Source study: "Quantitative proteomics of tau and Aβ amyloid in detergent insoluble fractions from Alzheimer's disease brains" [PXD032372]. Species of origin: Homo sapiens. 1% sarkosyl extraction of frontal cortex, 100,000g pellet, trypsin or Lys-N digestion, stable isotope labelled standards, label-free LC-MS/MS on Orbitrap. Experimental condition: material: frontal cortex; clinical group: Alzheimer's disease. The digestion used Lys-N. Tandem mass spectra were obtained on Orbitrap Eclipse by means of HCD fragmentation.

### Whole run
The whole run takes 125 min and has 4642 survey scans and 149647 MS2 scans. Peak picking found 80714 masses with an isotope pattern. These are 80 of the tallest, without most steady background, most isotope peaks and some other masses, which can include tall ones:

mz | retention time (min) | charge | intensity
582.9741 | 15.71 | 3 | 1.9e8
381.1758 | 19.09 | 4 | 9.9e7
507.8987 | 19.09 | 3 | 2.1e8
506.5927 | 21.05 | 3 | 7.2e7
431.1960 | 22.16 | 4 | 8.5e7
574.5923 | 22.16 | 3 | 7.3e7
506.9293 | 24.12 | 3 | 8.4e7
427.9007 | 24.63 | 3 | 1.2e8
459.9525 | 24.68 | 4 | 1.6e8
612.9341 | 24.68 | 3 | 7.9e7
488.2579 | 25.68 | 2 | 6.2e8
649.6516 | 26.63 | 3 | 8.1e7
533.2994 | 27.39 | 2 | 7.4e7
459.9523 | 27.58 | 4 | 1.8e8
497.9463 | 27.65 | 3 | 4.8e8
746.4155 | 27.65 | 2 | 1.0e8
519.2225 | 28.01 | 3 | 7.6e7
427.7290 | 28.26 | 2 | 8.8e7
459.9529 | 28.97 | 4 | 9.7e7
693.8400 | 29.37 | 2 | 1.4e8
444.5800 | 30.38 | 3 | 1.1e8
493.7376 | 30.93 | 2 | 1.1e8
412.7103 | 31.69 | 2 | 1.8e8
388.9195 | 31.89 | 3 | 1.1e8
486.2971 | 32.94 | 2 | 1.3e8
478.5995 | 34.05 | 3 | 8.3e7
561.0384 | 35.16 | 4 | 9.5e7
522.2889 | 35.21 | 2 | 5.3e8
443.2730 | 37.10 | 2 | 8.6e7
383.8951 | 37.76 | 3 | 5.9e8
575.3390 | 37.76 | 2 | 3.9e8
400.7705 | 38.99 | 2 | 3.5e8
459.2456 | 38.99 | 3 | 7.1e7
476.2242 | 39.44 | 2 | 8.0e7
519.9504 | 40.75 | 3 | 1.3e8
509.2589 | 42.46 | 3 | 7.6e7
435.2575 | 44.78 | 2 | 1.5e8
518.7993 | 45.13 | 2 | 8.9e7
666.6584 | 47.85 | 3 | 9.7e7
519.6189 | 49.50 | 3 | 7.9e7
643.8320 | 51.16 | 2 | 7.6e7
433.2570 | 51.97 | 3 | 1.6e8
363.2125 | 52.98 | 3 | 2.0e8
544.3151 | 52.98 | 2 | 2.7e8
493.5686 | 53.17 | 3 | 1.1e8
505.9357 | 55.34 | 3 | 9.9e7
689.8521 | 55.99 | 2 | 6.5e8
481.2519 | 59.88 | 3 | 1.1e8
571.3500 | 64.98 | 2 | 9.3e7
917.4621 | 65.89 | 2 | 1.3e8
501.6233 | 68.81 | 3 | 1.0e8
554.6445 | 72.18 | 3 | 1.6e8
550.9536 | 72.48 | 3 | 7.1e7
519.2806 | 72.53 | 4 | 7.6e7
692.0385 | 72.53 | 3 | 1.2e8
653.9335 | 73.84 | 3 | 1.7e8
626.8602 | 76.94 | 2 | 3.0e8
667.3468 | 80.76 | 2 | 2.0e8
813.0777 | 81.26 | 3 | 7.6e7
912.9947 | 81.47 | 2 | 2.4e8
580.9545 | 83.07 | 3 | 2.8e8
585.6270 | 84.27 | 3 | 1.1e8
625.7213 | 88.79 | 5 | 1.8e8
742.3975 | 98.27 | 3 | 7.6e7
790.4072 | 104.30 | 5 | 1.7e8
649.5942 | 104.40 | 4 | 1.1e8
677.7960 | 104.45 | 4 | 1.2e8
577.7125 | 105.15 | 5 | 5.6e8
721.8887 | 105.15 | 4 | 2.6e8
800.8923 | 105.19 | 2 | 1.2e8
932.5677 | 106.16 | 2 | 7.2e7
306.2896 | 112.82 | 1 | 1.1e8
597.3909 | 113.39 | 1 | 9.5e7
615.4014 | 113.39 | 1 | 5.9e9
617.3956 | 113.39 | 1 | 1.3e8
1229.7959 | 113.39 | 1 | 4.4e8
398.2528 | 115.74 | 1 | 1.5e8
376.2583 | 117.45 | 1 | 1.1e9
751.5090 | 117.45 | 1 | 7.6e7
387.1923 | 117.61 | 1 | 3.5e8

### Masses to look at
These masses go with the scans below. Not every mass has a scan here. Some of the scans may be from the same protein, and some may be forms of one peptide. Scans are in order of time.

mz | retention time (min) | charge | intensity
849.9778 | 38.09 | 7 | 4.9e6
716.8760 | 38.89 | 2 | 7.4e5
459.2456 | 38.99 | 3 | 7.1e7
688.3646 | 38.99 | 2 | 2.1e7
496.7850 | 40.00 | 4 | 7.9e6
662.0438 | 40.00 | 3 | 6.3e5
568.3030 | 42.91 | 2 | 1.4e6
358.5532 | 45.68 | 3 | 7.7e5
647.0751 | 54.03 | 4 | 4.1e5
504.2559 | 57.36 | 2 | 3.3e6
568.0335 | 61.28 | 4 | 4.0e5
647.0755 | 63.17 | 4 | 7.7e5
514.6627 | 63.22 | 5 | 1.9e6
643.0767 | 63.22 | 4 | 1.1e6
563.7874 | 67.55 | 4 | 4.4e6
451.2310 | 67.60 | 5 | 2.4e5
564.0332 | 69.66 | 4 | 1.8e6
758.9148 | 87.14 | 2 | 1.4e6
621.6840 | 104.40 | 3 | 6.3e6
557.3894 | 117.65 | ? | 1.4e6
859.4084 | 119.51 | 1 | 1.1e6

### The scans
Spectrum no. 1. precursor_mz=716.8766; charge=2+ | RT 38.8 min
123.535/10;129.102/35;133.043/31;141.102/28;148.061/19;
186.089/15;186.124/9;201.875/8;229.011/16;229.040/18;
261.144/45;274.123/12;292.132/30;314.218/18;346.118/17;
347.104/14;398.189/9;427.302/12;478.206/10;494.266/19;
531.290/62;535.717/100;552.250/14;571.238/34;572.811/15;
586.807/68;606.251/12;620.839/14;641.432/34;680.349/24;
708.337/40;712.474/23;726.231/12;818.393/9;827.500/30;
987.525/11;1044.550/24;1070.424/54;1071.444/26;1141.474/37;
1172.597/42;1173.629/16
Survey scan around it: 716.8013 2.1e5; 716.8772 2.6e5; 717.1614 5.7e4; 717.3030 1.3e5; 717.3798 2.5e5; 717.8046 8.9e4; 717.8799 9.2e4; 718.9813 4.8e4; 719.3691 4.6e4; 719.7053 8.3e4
Call: (cam)-KKITIADC(cam)GQLE [weak, 60%] / K(cam)KITIADC(cam)GQLE [very weak, 15%] / KK(cam)ITIADC(cam)GQLE [very weak, 15%]
Ion assignments for the leading candidate: 586.807 [b10(2+)] | 261.144 [y2] | 1172.597 [b10] | 641.432 [b5] | 133.043 [imm(C(cam))] | 827.500 [b7] | 1044.550 [b9] | 712.474 [b6] | 494.266 [b8(2+)] | 148.061 [y1] | 314.218 [b2] | 346.118 [int C(cam)GQ] | 347.104 [int ADC(cam)] | 427.302 [b3] | 606.251 [y5] | 987.525 [b8] | 186.124 [b1]

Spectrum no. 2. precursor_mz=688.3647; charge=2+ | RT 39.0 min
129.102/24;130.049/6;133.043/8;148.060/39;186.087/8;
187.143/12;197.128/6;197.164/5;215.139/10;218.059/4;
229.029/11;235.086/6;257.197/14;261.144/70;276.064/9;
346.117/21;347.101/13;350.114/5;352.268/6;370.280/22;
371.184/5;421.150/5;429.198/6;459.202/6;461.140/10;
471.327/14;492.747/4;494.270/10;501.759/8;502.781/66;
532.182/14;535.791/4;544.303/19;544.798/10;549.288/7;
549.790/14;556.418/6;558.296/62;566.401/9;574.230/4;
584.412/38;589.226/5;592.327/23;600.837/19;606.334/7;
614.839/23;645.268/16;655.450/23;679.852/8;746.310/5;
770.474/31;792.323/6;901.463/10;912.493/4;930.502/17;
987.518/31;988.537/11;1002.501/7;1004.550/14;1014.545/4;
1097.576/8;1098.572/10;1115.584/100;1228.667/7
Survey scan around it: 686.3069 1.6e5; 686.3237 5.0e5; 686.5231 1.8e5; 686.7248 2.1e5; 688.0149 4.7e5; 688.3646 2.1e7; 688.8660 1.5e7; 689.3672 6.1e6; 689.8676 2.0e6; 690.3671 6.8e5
Call: KKITIADC(cam)GQLE [very strong, 99%]
Ion assignments: 1115.584 [b10] | 261.144 [y2] | 558.296 [b10(2+)] | 148.060 [y1] | 584.412 [b5] | 770.474 [b7] | 987.518 [b9] | 614.839 [b11(2+)] | 655.450 [b6] | 370.280 [b3] | 346.117 [int C(cam)GQ] | 930.502 [b8] | 257.197 [b2] | 471.327 [b4] | 347.101 [int ADC(cam)] | 187.143 [int IT-CO] | 494.270 [b9(2+)] | 461.140 [int DC(cam)GQ] | 1098.572 [b10-H2O+i] | 215.139 [int IT] | 276.064 [int DC(cam)] | 566.401 [b5-H2O] | 186.087 [int GQ] | 1097.576 [b10-H2O] | 679.852 [precursor-NH3(2+)] | 133.043 [imm(C(cam))] | 549.288 [b10-H2O(2+)] | 1228.667 [b11] | 459.202 [int C(cam)GQL] | 792.323 [y7] | 130.049 [y1-H2O] | 197.128 [int IT-H2O] | 429.198 [y4-NH3] | 556.418 [a5] | 352.268 [b3-H2O] | 589.226 [y5-NH3] | 218.059 [int C(cam)G] | 912.493 [b8-H2O]

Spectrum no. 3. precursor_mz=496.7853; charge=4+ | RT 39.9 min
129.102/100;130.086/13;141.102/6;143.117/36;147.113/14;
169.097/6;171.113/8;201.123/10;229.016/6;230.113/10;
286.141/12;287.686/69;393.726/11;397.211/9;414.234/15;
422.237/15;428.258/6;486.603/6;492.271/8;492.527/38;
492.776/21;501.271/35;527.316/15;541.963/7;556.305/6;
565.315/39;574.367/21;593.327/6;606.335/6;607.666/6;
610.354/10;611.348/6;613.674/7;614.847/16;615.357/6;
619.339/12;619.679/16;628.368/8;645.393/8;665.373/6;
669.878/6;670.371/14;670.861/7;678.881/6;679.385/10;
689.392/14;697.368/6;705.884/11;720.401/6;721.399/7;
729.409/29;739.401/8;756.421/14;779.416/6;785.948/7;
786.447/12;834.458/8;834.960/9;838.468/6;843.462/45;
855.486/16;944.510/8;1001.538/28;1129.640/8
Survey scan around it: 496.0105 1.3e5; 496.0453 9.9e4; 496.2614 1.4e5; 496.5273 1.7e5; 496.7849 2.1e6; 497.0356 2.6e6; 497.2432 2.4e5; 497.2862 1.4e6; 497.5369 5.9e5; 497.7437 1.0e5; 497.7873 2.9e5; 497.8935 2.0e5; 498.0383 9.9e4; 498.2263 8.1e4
Call: KGIDLTQVKGTGPDGRITK [very strong, 99%]
Ion assignments: 129.102 [y1-H2O] | 287.686 [y5(2+)] | 843.462 [y8] | 565.315 [y11(2+)] | 492.527 [precursor-NH3(4+)] | 143.117 [int GI-CO] | 501.271 [y10(2+)] | 729.409 [y14(2+)] | 1001.538 [y10] | 492.776 [precursor-NH3(4+)+i] | 574.367 [y5] | 614.847 [y12(2+)] | 855.486 [b8] | 619.679 [y18(3+)+i] | 422.237 [y8(2+)] | 414.234 [b4] | 527.316 [b5] | 689.392 [y6] | 756.421 [b7] | 147.113 [y1] | 670.371 [y13-NH3(2+)] | 130.086 [y1-NH3] | 619.339 [y18(3+)] | 786.447 [y7] | 286.141 [int GID] | 705.884 [b14(2+)] | 393.726 [y7(2+)] | 679.385 [y13(2+)+i] | 230.113 [int TQ] | 610.354 [b6-H2O] | 834.960 [y16-NH3(2+)] | 397.211 [b4-NH3] | 171.113 [int GI] | 944.510 [y9] | 628.368 [b6] | 492.271 [y10-H2O(2+)] | 1129.640 [y11] | 739.401 [b7-NH3] | 834.458 [y16-H2O(2+)] | 541.963 [b16(3+)] | 785.948 [y15(2+)] | 678.881 [y13(2+)] | 720.401 [y14-H2O(2+)] | 428.258 [b8(2+)] | 486.603 [y14(3+)] | 556.305 [y11-H2O(2+)] | 141.102 [b3-H2O(2+)] | 697.368 [b14-NH3(2+)] | 611.348 [b6-NH3] | 606.335 [y12-NH3(2+)] | 669.878 [y13-H2O(2+)] | 169.097 [b2-NH3] | 838.468 [b8-NH3]

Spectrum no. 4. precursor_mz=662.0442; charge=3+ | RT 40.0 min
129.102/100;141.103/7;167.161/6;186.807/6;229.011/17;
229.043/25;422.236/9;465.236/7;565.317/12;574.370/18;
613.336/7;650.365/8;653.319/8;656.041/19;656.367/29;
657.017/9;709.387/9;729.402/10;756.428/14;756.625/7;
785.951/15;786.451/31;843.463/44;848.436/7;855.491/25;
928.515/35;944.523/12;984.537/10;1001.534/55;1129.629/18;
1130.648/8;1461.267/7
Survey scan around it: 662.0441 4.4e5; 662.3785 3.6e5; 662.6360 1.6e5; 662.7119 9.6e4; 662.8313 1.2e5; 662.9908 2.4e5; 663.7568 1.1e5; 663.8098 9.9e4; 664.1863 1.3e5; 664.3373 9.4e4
The same neutral mass as scan 3, in a different charge state and at about the same time. The peaks in common include scan 3's y8, y8(2+), y9, y10, y11, y11(2+), y14(2+) and y15(2+).
Call: KGIDLTQVKGTGPDGRITK [very strong, 99%]
Ion assignments: 129.102 [y1-H2O] | 1001.534 [y10] | 843.463 [y8] | 928.515 [y18(2+)] | 786.451 [y7] | 656.367 [precursor-NH3(3+)] | 855.491 [b8] | 656.041 [precursor-H2O(3+)] | 1129.629 [y11] | 574.370 [y5] | 785.951 [y15(2+)] | 756.428 [b7] | 944.523 [y9] | 565.317 [y11(2+)] | 729.402 [y14(2+)] | 422.236 [y8(2+)] | 141.103 [b3-H2O(2+)]

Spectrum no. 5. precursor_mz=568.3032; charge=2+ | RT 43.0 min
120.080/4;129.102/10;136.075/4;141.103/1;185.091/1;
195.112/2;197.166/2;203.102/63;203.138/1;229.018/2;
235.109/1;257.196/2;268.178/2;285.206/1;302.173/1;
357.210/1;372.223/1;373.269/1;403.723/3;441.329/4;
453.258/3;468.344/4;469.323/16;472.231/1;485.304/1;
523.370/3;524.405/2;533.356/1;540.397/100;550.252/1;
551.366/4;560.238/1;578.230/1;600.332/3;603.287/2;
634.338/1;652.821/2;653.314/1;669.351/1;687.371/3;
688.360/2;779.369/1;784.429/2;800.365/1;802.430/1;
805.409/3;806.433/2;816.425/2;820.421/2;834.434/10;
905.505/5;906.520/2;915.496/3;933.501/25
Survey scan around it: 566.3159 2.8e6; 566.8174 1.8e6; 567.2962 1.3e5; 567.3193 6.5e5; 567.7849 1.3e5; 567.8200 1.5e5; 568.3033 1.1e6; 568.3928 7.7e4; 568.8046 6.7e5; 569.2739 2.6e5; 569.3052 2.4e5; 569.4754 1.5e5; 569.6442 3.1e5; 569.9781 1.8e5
Call: KKDIDSFVPS [very strong, 99%]
Ion assignments: 203.102 [y2] | 933.501 [b8] | 834.434 [b7] | 905.505 [a8] | 120.080 [imm(F)] | 915.496 [b8-H2O] | 600.332 [b5] | 687.371 [b6] | 257.196 [b2] | 806.433 [a7] | 816.425 [b7-H2O] | 485.304 [b4] | 357.210 [int KDI] | 185.091 [y2-H2O] | 302.173 [y3] | 372.223 [b3] | 669.351 [b6-H2O]

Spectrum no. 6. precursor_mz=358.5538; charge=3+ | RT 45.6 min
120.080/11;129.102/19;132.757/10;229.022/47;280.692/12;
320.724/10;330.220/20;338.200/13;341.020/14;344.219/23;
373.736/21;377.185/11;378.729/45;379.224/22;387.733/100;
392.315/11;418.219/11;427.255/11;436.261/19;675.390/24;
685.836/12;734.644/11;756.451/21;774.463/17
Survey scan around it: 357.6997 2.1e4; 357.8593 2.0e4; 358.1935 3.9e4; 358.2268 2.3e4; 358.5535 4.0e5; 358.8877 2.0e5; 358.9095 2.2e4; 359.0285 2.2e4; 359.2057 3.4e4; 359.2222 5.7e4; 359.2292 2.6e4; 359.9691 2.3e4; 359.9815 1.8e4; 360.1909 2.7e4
Call: KGRVFVSPLA [strong, 90%]
Ion assignments: 387.733 [b7(2+)] | 378.729 [b7-H2O(2+)] | 344.219 [b6(2+)] | 379.224 [b7-NH3(2+)] | 756.451 [b7-H2O] | 436.261 [b8(2+)] | 774.463 [b7] | 427.255 [b8-H2O(2+)] | 120.080 [imm(F)]

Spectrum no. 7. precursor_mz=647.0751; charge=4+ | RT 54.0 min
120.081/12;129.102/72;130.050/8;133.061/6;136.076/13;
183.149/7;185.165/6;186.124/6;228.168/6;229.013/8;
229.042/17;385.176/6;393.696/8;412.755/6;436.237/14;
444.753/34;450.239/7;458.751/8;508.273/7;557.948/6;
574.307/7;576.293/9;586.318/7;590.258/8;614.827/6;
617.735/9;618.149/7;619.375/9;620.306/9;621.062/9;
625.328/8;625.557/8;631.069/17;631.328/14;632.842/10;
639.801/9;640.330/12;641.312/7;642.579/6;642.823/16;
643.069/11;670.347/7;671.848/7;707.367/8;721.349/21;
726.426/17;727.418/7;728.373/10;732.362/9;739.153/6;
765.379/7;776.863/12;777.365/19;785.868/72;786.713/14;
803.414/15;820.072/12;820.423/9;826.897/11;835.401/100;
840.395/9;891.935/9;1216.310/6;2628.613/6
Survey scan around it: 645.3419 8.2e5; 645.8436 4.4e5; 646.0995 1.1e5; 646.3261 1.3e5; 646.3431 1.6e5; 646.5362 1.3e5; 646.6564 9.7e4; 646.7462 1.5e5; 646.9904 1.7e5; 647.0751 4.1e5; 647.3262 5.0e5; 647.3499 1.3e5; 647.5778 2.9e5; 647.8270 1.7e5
Call: KVKEGM(ox)NIVEAMERFGSRN(deam)GKTS [moderate, 75%]
Ion assignments: 835.401 [y15(2+)] | 785.868 [y14(2+)] | 721.349 [y13(2+)] | 777.365 [y14-NH3(2+)] | 642.823 [precursor-NH3(4+)] | 803.414 [b7] | 786.713 [y21(3+)] | 776.863 [y14-H2O(2+)] | 120.081 [imm(F)] | 826.897 [y15-NH3(2+)] | 643.069 [precursor-NH3(4+)+i] | 620.306 [y11(2+)] | 732.362 [y7-H2O] | 891.935 [y16(2+)] | 393.696 [b7-NH3(2+)] | 458.751 [b8(2+)] | 450.239 [b8-NH3(2+)] | 228.168 [b2] | 642.579 [precursor-H2O(4+)] | 186.124 [int GK]

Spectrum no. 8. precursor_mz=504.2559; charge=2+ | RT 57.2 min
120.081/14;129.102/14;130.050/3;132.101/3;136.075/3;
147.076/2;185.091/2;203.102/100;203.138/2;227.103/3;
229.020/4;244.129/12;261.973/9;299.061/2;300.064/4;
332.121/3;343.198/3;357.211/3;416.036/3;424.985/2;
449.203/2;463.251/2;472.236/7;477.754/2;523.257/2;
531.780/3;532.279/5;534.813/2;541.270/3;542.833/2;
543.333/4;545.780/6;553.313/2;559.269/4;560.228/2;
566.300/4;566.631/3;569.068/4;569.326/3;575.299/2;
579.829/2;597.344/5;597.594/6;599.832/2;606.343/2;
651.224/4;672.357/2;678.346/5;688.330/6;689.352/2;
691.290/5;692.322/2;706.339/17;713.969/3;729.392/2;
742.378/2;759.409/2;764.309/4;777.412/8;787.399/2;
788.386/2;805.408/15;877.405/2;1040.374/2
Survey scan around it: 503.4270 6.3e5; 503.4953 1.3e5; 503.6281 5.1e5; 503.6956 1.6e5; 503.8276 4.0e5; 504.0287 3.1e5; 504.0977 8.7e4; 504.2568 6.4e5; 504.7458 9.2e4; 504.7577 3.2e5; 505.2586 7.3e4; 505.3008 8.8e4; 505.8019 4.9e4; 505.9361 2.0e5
Against scan 5, the neutral mass is about 128.09 Da lighter. The peaks in common include that scan's y2. Shifted by that mass: that scan's b3 to 244.129 (b2 here), b4 to 357.211 (b3 here), b5 to 472.236 (b4 here), b6 to 559.269 (b5 here), b7 to 706.339 (b6 here).
Call: KDIDSFVPS [very strong, 99%]
Ion assignments: 203.102 [y2] | 706.339 [b6] | 805.408 [b7] | 120.081 [imm(F)] | 244.129 [b2] | 777.412 [a7] | 472.236 [b4] | 688.330 [b6-H2O] | 678.346 [a6] | 559.269 [b5] | 357.211 [b3] | 227.103 [b2-NH3] | 787.399 [b7-H2O] | 449.203 [int DSFV] | 185.091 [y2-H2O] | 788.386 [b7-NH3]

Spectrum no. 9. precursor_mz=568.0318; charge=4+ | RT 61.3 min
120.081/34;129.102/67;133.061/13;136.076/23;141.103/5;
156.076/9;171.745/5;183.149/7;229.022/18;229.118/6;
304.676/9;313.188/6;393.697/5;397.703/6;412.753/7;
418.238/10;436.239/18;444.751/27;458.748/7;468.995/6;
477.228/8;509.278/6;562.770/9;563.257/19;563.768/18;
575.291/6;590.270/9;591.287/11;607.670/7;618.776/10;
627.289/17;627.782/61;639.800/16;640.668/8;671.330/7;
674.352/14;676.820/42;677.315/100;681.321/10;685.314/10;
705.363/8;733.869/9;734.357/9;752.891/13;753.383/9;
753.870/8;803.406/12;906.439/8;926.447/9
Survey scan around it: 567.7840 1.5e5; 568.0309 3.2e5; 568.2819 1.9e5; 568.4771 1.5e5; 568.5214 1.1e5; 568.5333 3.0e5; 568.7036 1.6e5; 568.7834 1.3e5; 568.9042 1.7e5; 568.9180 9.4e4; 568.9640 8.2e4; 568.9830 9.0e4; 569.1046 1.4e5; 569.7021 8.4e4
Call: KVKEGM(ox)NIVEAMERFGSRN(deam)G [moderate, 80%]
Ion assignments: 677.315 [y12(2+)] | 627.782 [y11(2+)] | 120.081 [imm(F)] | 563.257 [y10(2+)] | 563.768 [precursor-NH3(4+)] | 803.406 [b7] | 681.321 [y18(3+)] | 618.776 [y11-H2O(2+)] | 733.869 [y13(2+)] | 458.748 [b8(2+)] | 397.703 [y7(2+)] | 393.697 [b7-NH3(2+)]

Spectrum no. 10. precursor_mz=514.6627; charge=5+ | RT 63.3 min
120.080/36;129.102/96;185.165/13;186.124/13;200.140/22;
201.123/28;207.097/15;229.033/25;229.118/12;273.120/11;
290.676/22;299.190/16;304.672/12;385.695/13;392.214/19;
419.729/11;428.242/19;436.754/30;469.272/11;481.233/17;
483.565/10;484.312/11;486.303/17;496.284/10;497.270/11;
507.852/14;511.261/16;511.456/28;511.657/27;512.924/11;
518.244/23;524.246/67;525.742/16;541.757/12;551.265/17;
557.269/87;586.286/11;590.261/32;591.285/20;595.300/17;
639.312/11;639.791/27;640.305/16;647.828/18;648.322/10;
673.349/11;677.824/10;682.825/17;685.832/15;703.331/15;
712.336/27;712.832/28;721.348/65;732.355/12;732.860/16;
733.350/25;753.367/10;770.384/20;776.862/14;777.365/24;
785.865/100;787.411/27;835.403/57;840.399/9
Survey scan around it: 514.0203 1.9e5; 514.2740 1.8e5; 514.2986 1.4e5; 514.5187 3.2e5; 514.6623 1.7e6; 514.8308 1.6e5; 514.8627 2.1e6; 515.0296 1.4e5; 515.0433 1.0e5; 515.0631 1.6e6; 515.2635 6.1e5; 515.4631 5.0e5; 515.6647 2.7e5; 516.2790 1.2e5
Call: KVKEGMNIVEAMERFGSRN(deam)GKTS [strong, 85%]
Ion assignments: 785.865 [y14(2+)] | 557.269 [y15(3+)] | 524.246 [y14(3+)] | 721.348 [y13(2+)] | 835.403 [y15(2+)] | 120.080 [imm(F)] | 201.123 [int VE-CO] | 712.832 [y13-NH3(2+)] | 787.411 [b7] | 712.336 [y13-H2O(2+)] | 733.350 [y7-NH3] | 777.365 [y14-H2O(2+)+i] | 770.384 [b7-NH3] | 392.214 [y4] | 481.233 [y13(3+)] | 511.261 [precursor-NH3(5+)] | 207.097 [y2] | 685.832 [y12(2+)] | 776.862 [y14-H2O(2+)] | 385.695 [b7-NH3(2+)] | 186.124 [int GK] | 229.118 [int VE] | 732.355 [y7-H2O]

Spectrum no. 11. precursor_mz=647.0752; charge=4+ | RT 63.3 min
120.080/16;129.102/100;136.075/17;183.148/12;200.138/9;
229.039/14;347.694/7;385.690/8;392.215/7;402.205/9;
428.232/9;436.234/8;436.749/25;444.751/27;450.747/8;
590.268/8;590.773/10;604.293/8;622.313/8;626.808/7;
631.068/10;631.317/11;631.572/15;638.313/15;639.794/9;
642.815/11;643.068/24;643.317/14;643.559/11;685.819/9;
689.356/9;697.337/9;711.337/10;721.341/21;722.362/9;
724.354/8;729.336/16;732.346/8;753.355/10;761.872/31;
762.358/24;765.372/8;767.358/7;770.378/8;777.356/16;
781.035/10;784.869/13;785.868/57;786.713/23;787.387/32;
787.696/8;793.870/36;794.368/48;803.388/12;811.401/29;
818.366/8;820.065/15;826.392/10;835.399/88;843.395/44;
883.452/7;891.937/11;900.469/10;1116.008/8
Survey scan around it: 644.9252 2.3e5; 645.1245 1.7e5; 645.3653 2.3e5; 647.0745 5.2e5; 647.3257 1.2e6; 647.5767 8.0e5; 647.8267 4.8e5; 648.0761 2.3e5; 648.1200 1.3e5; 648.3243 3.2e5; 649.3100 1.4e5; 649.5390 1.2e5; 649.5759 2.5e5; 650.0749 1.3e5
Relative to scan 10, the neutral mass is about 15.99 Da heavier. Recurring here: that scan's y4, y12(2+), y13(2+), y14(2+) and y15(2+). Moved by the same mass: that scan's b7 to 803.388.
Call: KVKEGM(ox)NIVEAMERFGSRN(deam)GKTS [moderate, 80%]
Ion assignments: 835.399 [y15(2+)] | 785.868 [y14(2+)] | 643.068 [precursor-NH3(4+)+i] | 786.713 [y21(3+)] | 721.341 [y13(2+)] | 777.356 [y14-NH3(2+)] | 120.080 [imm(F)] | 631.572 [precursor-CH4SO(4+)+2i] | 643.317 [precursor-NH3(4+)+2i] | 803.388 [b7] | 642.815 [precursor-NH3(4+)] | 631.317 [precursor-CH4SO(4+)+i] | 891.937 [y16(2+)] | 826.392 [y15-H2O(2+)] | 631.068 [precursor-CH4SO(4+)] | 402.205 [b7(2+)] | 689.356 [b6] | 685.819 [y12(2+)] | 732.346 [y7-H2O] | 392.215 [y4]

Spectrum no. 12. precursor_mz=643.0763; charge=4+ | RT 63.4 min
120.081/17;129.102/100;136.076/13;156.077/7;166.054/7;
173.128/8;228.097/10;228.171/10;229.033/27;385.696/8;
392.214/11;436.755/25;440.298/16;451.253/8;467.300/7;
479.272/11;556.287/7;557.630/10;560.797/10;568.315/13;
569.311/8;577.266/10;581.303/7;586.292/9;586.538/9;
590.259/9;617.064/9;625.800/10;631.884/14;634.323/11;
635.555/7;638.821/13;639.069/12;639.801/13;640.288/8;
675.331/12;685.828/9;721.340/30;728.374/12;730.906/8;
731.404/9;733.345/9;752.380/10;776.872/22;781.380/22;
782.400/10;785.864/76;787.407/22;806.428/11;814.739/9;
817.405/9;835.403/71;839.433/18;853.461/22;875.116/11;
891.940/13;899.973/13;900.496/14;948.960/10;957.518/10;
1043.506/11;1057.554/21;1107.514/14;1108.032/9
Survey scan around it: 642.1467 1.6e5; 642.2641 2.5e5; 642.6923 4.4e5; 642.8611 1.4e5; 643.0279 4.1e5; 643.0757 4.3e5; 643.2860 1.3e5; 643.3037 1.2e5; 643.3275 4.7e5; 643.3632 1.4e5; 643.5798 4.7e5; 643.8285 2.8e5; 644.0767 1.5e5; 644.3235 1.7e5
The same neutral mass as scan 10, at another charge and at about the same time. Recurring here: scan 10's b7, y4, y12(2+), y13(2+), y14(2+) and y15(2+).
Call: KVKEGMNIVEAMERFGSRN(deam)GKTS [strong, 85%]
Ion assignments: 785.864 [y14(2+)] | 835.403 [y15(2+)] | 721.340 [y13(2+)] | 787.407 [b7] | 781.380 [y21(3+)] | 776.872 [y14-H2O(2+)] | 120.081 [imm(F)] | 1107.514 [y20(2+)] | 900.496 [b8] | 638.821 [precursor-NH3(4+)] | 891.940 [y16(2+)] | 639.069 [precursor-NH3(4+)+i] | 392.214 [y4] | 228.171 [b2] | 948.960 [y17(2+)] | 685.828 [y12(2+)] | 733.345 [y7-NH3] | 385.696 [b7-NH3(2+)] | 556.287 [b10-NH3(2+)] | 467.300 [b4-H2O]

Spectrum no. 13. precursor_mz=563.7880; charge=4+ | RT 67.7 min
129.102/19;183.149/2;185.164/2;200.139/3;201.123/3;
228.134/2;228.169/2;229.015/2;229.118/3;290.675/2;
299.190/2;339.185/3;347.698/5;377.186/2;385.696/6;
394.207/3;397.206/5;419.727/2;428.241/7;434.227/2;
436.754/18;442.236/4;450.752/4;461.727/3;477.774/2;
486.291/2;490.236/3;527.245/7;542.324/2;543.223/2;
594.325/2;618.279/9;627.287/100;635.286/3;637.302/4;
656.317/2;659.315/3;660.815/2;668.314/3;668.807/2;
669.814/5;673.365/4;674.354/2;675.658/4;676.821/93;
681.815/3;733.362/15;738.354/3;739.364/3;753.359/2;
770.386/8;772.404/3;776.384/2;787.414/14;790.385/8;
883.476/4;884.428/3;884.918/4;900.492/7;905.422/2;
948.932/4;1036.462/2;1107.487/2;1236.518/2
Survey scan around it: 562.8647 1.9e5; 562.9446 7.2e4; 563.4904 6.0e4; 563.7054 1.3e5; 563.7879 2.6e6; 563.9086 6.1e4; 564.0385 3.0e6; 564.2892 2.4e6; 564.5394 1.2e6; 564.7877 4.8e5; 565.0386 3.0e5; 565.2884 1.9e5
Against scan 12, this peptide measures about 317.15 Da lighter. Recurring here: scan 12's b2, b7 and b8. Shifted by that mass, divided by the ion's charge: scan 12's y12(2+) to 527.245 (y9(2+) here), y14(2+) to 627.287 (y11(2+) here), y15(2+) to 676.821 (y12(2+) here), y16(2+) to 733.362 (y13(2+) here), y17(2+) to 790.385 (y14(2+) here).
Call: KVKEGMNIVEAMERFGSRNG [very strong, 99%]
Ion assignments: 627.287 [y11(2+)] | 676.821 [y12(2+)] | 733.362 [y13(2+)] | 787.414 [b7] | 618.279 [y11-H2O(2+)] | 790.385 [y14(2+)] | 770.386 [b7-NH3] | 900.492 [b8] | 527.245 [y9(2+)] | 385.696 [b7-NH3(2+)] | 397.206 [y7(2+)] | 948.932 [y17(2+)] | 673.365 [b6] | 442.236 [b8-NH3(2+)] | 675.658 [y18(3+)] | 450.752 [b8(2+)] | 637.302 [y6] | 883.476 [b8-NH3] | 200.139 [int NI-CO] | 201.123 [int VE-CO] | 394.207 [b7(2+)] | 490.236 [y5] | 461.727 [y8(2+)] | 884.428 [y16(2+)] | 229.118 [int VE] | 668.314 [y12-NH3(2+)] | 905.422 [y8-NH3] | 1036.462 [y9-NH3] | 228.169 [b2] | 776.384 [y7-NH3] | 1107.487 [y10-NH3] | 542.324 [b5] | 228.134 [int NI]

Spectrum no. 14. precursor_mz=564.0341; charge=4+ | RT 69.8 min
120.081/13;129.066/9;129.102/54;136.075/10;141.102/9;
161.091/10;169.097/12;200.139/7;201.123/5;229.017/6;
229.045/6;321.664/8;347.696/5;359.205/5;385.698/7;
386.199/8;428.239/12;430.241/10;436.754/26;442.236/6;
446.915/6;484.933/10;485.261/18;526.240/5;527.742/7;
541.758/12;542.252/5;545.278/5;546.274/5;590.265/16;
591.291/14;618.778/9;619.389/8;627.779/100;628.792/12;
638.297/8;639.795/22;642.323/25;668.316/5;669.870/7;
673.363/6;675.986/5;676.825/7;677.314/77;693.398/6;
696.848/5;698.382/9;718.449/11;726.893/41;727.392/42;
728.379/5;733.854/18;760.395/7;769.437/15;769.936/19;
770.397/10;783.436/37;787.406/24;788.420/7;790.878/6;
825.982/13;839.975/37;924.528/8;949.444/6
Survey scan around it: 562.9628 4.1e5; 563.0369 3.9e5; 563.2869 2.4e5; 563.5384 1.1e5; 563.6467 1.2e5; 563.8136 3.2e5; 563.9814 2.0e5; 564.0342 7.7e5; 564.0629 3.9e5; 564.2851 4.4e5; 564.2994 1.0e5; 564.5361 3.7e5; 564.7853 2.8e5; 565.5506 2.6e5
Relative to scan 13, the neutral mass is about 0.98 Da heavier. Shared peaks include that scan's b6 and b7. Shifted by that mass, divided by the ion's charge: scan 13's y6 to 638.297, y9(2+) to 527.742, y11(2+) to 627.779, y12(2+) to 677.314, y13(2+) to 733.854.
Call: KVKEGMNIVEAMERFGSRN(deam)G [moderate, 80%]
Ion assignments: 627.779 [y11(2+)] | 677.314 [y12(2+)] | 787.406 [b7] | 733.854 [y13(2+)] | 590.265 [y16(3+)] | 120.081 [imm(F)] | 770.397 [b7-NH3] | 618.778 [y11-H2O(2+)] | 638.297 [y6] | 527.742 [y9(2+)] | 385.698 [b7-NH3(2+)] | 442.236 [b8-NH3(2+)] | 949.444 [y17(2+)] | 790.878 [y14(2+)] | 673.363 [b6] | 668.316 [y12-H2O(2+)] | 675.986 [y18(3+)]

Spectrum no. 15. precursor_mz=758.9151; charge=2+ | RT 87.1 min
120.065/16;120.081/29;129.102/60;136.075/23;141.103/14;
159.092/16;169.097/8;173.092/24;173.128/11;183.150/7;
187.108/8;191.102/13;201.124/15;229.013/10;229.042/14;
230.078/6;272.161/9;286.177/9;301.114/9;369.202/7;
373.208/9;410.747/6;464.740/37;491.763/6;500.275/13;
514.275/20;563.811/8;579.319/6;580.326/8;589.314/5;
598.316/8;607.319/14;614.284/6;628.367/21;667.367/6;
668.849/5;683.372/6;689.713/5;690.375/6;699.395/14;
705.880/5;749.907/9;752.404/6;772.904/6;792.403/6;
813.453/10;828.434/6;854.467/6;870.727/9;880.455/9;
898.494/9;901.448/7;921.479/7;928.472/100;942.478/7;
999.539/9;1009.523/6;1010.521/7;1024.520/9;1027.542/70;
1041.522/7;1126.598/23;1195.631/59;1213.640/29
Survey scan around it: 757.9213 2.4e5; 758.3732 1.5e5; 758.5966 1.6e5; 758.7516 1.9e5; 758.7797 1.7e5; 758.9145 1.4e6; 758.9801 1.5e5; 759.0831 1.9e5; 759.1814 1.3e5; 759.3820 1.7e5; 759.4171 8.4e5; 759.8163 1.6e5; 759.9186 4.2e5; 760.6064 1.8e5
Call: KGVETIANDVVSLAT [very strong, 99%]
Ion assignments: 928.472 [b9] | 1027.542 [b10] | 1195.631 [b12-H2O] | 464.740 [b9(2+)] | 1213.640 [b12] | 173.092 [y2-H2O] | 1126.598 [b11] | 628.367 [b6] | 514.275 [b10(2+)] | 120.065 [y1] | 201.124 [int SL] | 699.395 [b7] | 607.319 [b12(2+)] | 191.102 [y2] | 173.128 [int SL-CO] | 813.453 [b8] | 301.114 [int AND] | 373.208 [y4-H2O] | 749.907 [precursor-H2O(2+)] | 286.177 [y3-H2O] | 999.539 [a10] | 272.161 [int SLA] | 563.811 [b11(2+)] | 598.316 [b12-H2O(2+)] | 187.108 [int VS] | 169.097 [b2-NH3] | 1010.521 [b10-NH3] | 690.375 [b14-H2O(2+)] | 230.078 [int ND] | 1009.523 [b10-H2O]

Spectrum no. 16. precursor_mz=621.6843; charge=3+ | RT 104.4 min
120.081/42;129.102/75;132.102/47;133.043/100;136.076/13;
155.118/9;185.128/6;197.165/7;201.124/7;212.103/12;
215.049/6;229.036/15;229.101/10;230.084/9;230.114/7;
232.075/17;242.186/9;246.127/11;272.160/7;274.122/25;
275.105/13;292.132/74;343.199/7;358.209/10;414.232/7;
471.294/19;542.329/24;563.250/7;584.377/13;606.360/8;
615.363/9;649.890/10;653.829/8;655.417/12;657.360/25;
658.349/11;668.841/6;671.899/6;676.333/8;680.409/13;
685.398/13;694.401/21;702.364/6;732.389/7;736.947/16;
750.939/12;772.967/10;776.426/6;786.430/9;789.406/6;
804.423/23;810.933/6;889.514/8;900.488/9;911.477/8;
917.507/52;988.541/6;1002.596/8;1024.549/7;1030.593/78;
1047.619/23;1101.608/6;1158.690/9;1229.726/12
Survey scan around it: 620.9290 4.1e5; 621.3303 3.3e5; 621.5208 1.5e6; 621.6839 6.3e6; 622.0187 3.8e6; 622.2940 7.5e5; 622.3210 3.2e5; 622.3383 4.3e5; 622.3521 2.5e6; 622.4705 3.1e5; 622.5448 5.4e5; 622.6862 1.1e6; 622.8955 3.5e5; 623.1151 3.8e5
Call: KISVNDFIIKASALAC(cam)L [very strong, 99%]
Ion assignments: 133.043 [imm(C(cam))] | 1030.593 [b9] | 292.132 [y2] | 917.507 [b8] | 132.102 [y1] | 120.081 [imm(F)] | 274.122 [y2-H2O] | 657.360 [b6] | 542.329 [b5] | 804.423 [b7] | 694.401 [b13(2+)] | 232.075 [int AC(cam)] | 685.398 [b13-H2O(2+)] | 750.939 [b14(2+)] | 212.103 [int ASA-H2O] | 1229.726 [b11] | 358.209 [int KASA] | 615.363 [b11(2+)] | 242.186 [b2] | 1158.690 [b10] | 900.488 [b8-NH3] | 889.514 [a8] | 1002.596 [a9] | 606.360 [b11-H2O(2+)] | 343.199 [int ASAL] | 414.232 [int ISVN] | 201.124 [int IS] | 230.114 [int ASA] | 272.160 [int SAL] | 776.426 [a7] | 185.128 [int AL]

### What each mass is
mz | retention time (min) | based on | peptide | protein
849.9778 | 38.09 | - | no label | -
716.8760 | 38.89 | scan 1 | (cam)-KKITIADC(cam)GQLE (site uncertain) | PPIA
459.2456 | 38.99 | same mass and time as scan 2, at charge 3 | KKITIADC(cam)GQLE | PPIA
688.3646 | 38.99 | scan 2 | KKITIADC(cam)GQLE | PPIA
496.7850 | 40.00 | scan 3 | KGIDLTQVKGTGPDGRITK | DLAT
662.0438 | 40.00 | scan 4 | KGIDLTQVKGTGPDGRITK | DLAT
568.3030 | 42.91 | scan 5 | KKDIDSFVPS | DLAT
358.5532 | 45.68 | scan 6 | KGRVFVSPLA | DLAT
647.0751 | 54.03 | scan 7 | KVKEGM(ox)NIVEAMERFGSRN(deam)GKTS (uncertain) | PPIA, if the peptide is right
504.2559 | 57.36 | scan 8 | KDIDSFVPS | DLAT
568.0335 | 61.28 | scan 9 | KVKEGM(ox)NIVEAMERFGSRN(deam)G (uncertain) | PPIA, if the peptide is right
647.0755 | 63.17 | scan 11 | KVKEGM(ox)NIVEAMERFGSRN(deam)GKTS (uncertain) | PPIA, if the peptide is right
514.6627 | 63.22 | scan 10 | KVKEGMNIVEAMERFGSRN(deam)GKTS | PPIA
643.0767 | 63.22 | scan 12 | KVKEGMNIVEAMERFGSRN(deam)GKTS | PPIA
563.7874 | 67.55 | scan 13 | KVKEGMNIVEAMERFGSRNG | PPIA
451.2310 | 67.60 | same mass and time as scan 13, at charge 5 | KVKEGMNIVEAMERFGSRNG | PPIA
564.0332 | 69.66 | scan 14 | KVKEGMNIVEAMERFGSRN(deam)G (uncertain) | PPIA, if the peptide is right
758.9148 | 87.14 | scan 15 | KGVETIANDVVSLAT | DLAT
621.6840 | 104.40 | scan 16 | KISVNDFIIKASALAC(cam)L | DLAT
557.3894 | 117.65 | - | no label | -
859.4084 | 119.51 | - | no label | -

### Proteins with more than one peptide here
- Scans 1, 2, 10, 12 and 13: 3 peptides of Peptidyl-prolyl cis-trans isomerase A (PPIA, P62937). These scans cover residues 131-165 of its 165 residues. Scans 7, 9, 11 and 14 may belong here too.
- Scans 3, 4, 5, 6, 8, 15 and 16: 6 peptides of Dihydrolipoyllysine-residue acetyltransferase component of pyruvate dehydrogenase complex, mitochondrial (DLAT, P10515). These scans cover residues 352-361, 368-395, 473-489 and 532-546 of its 647 residues.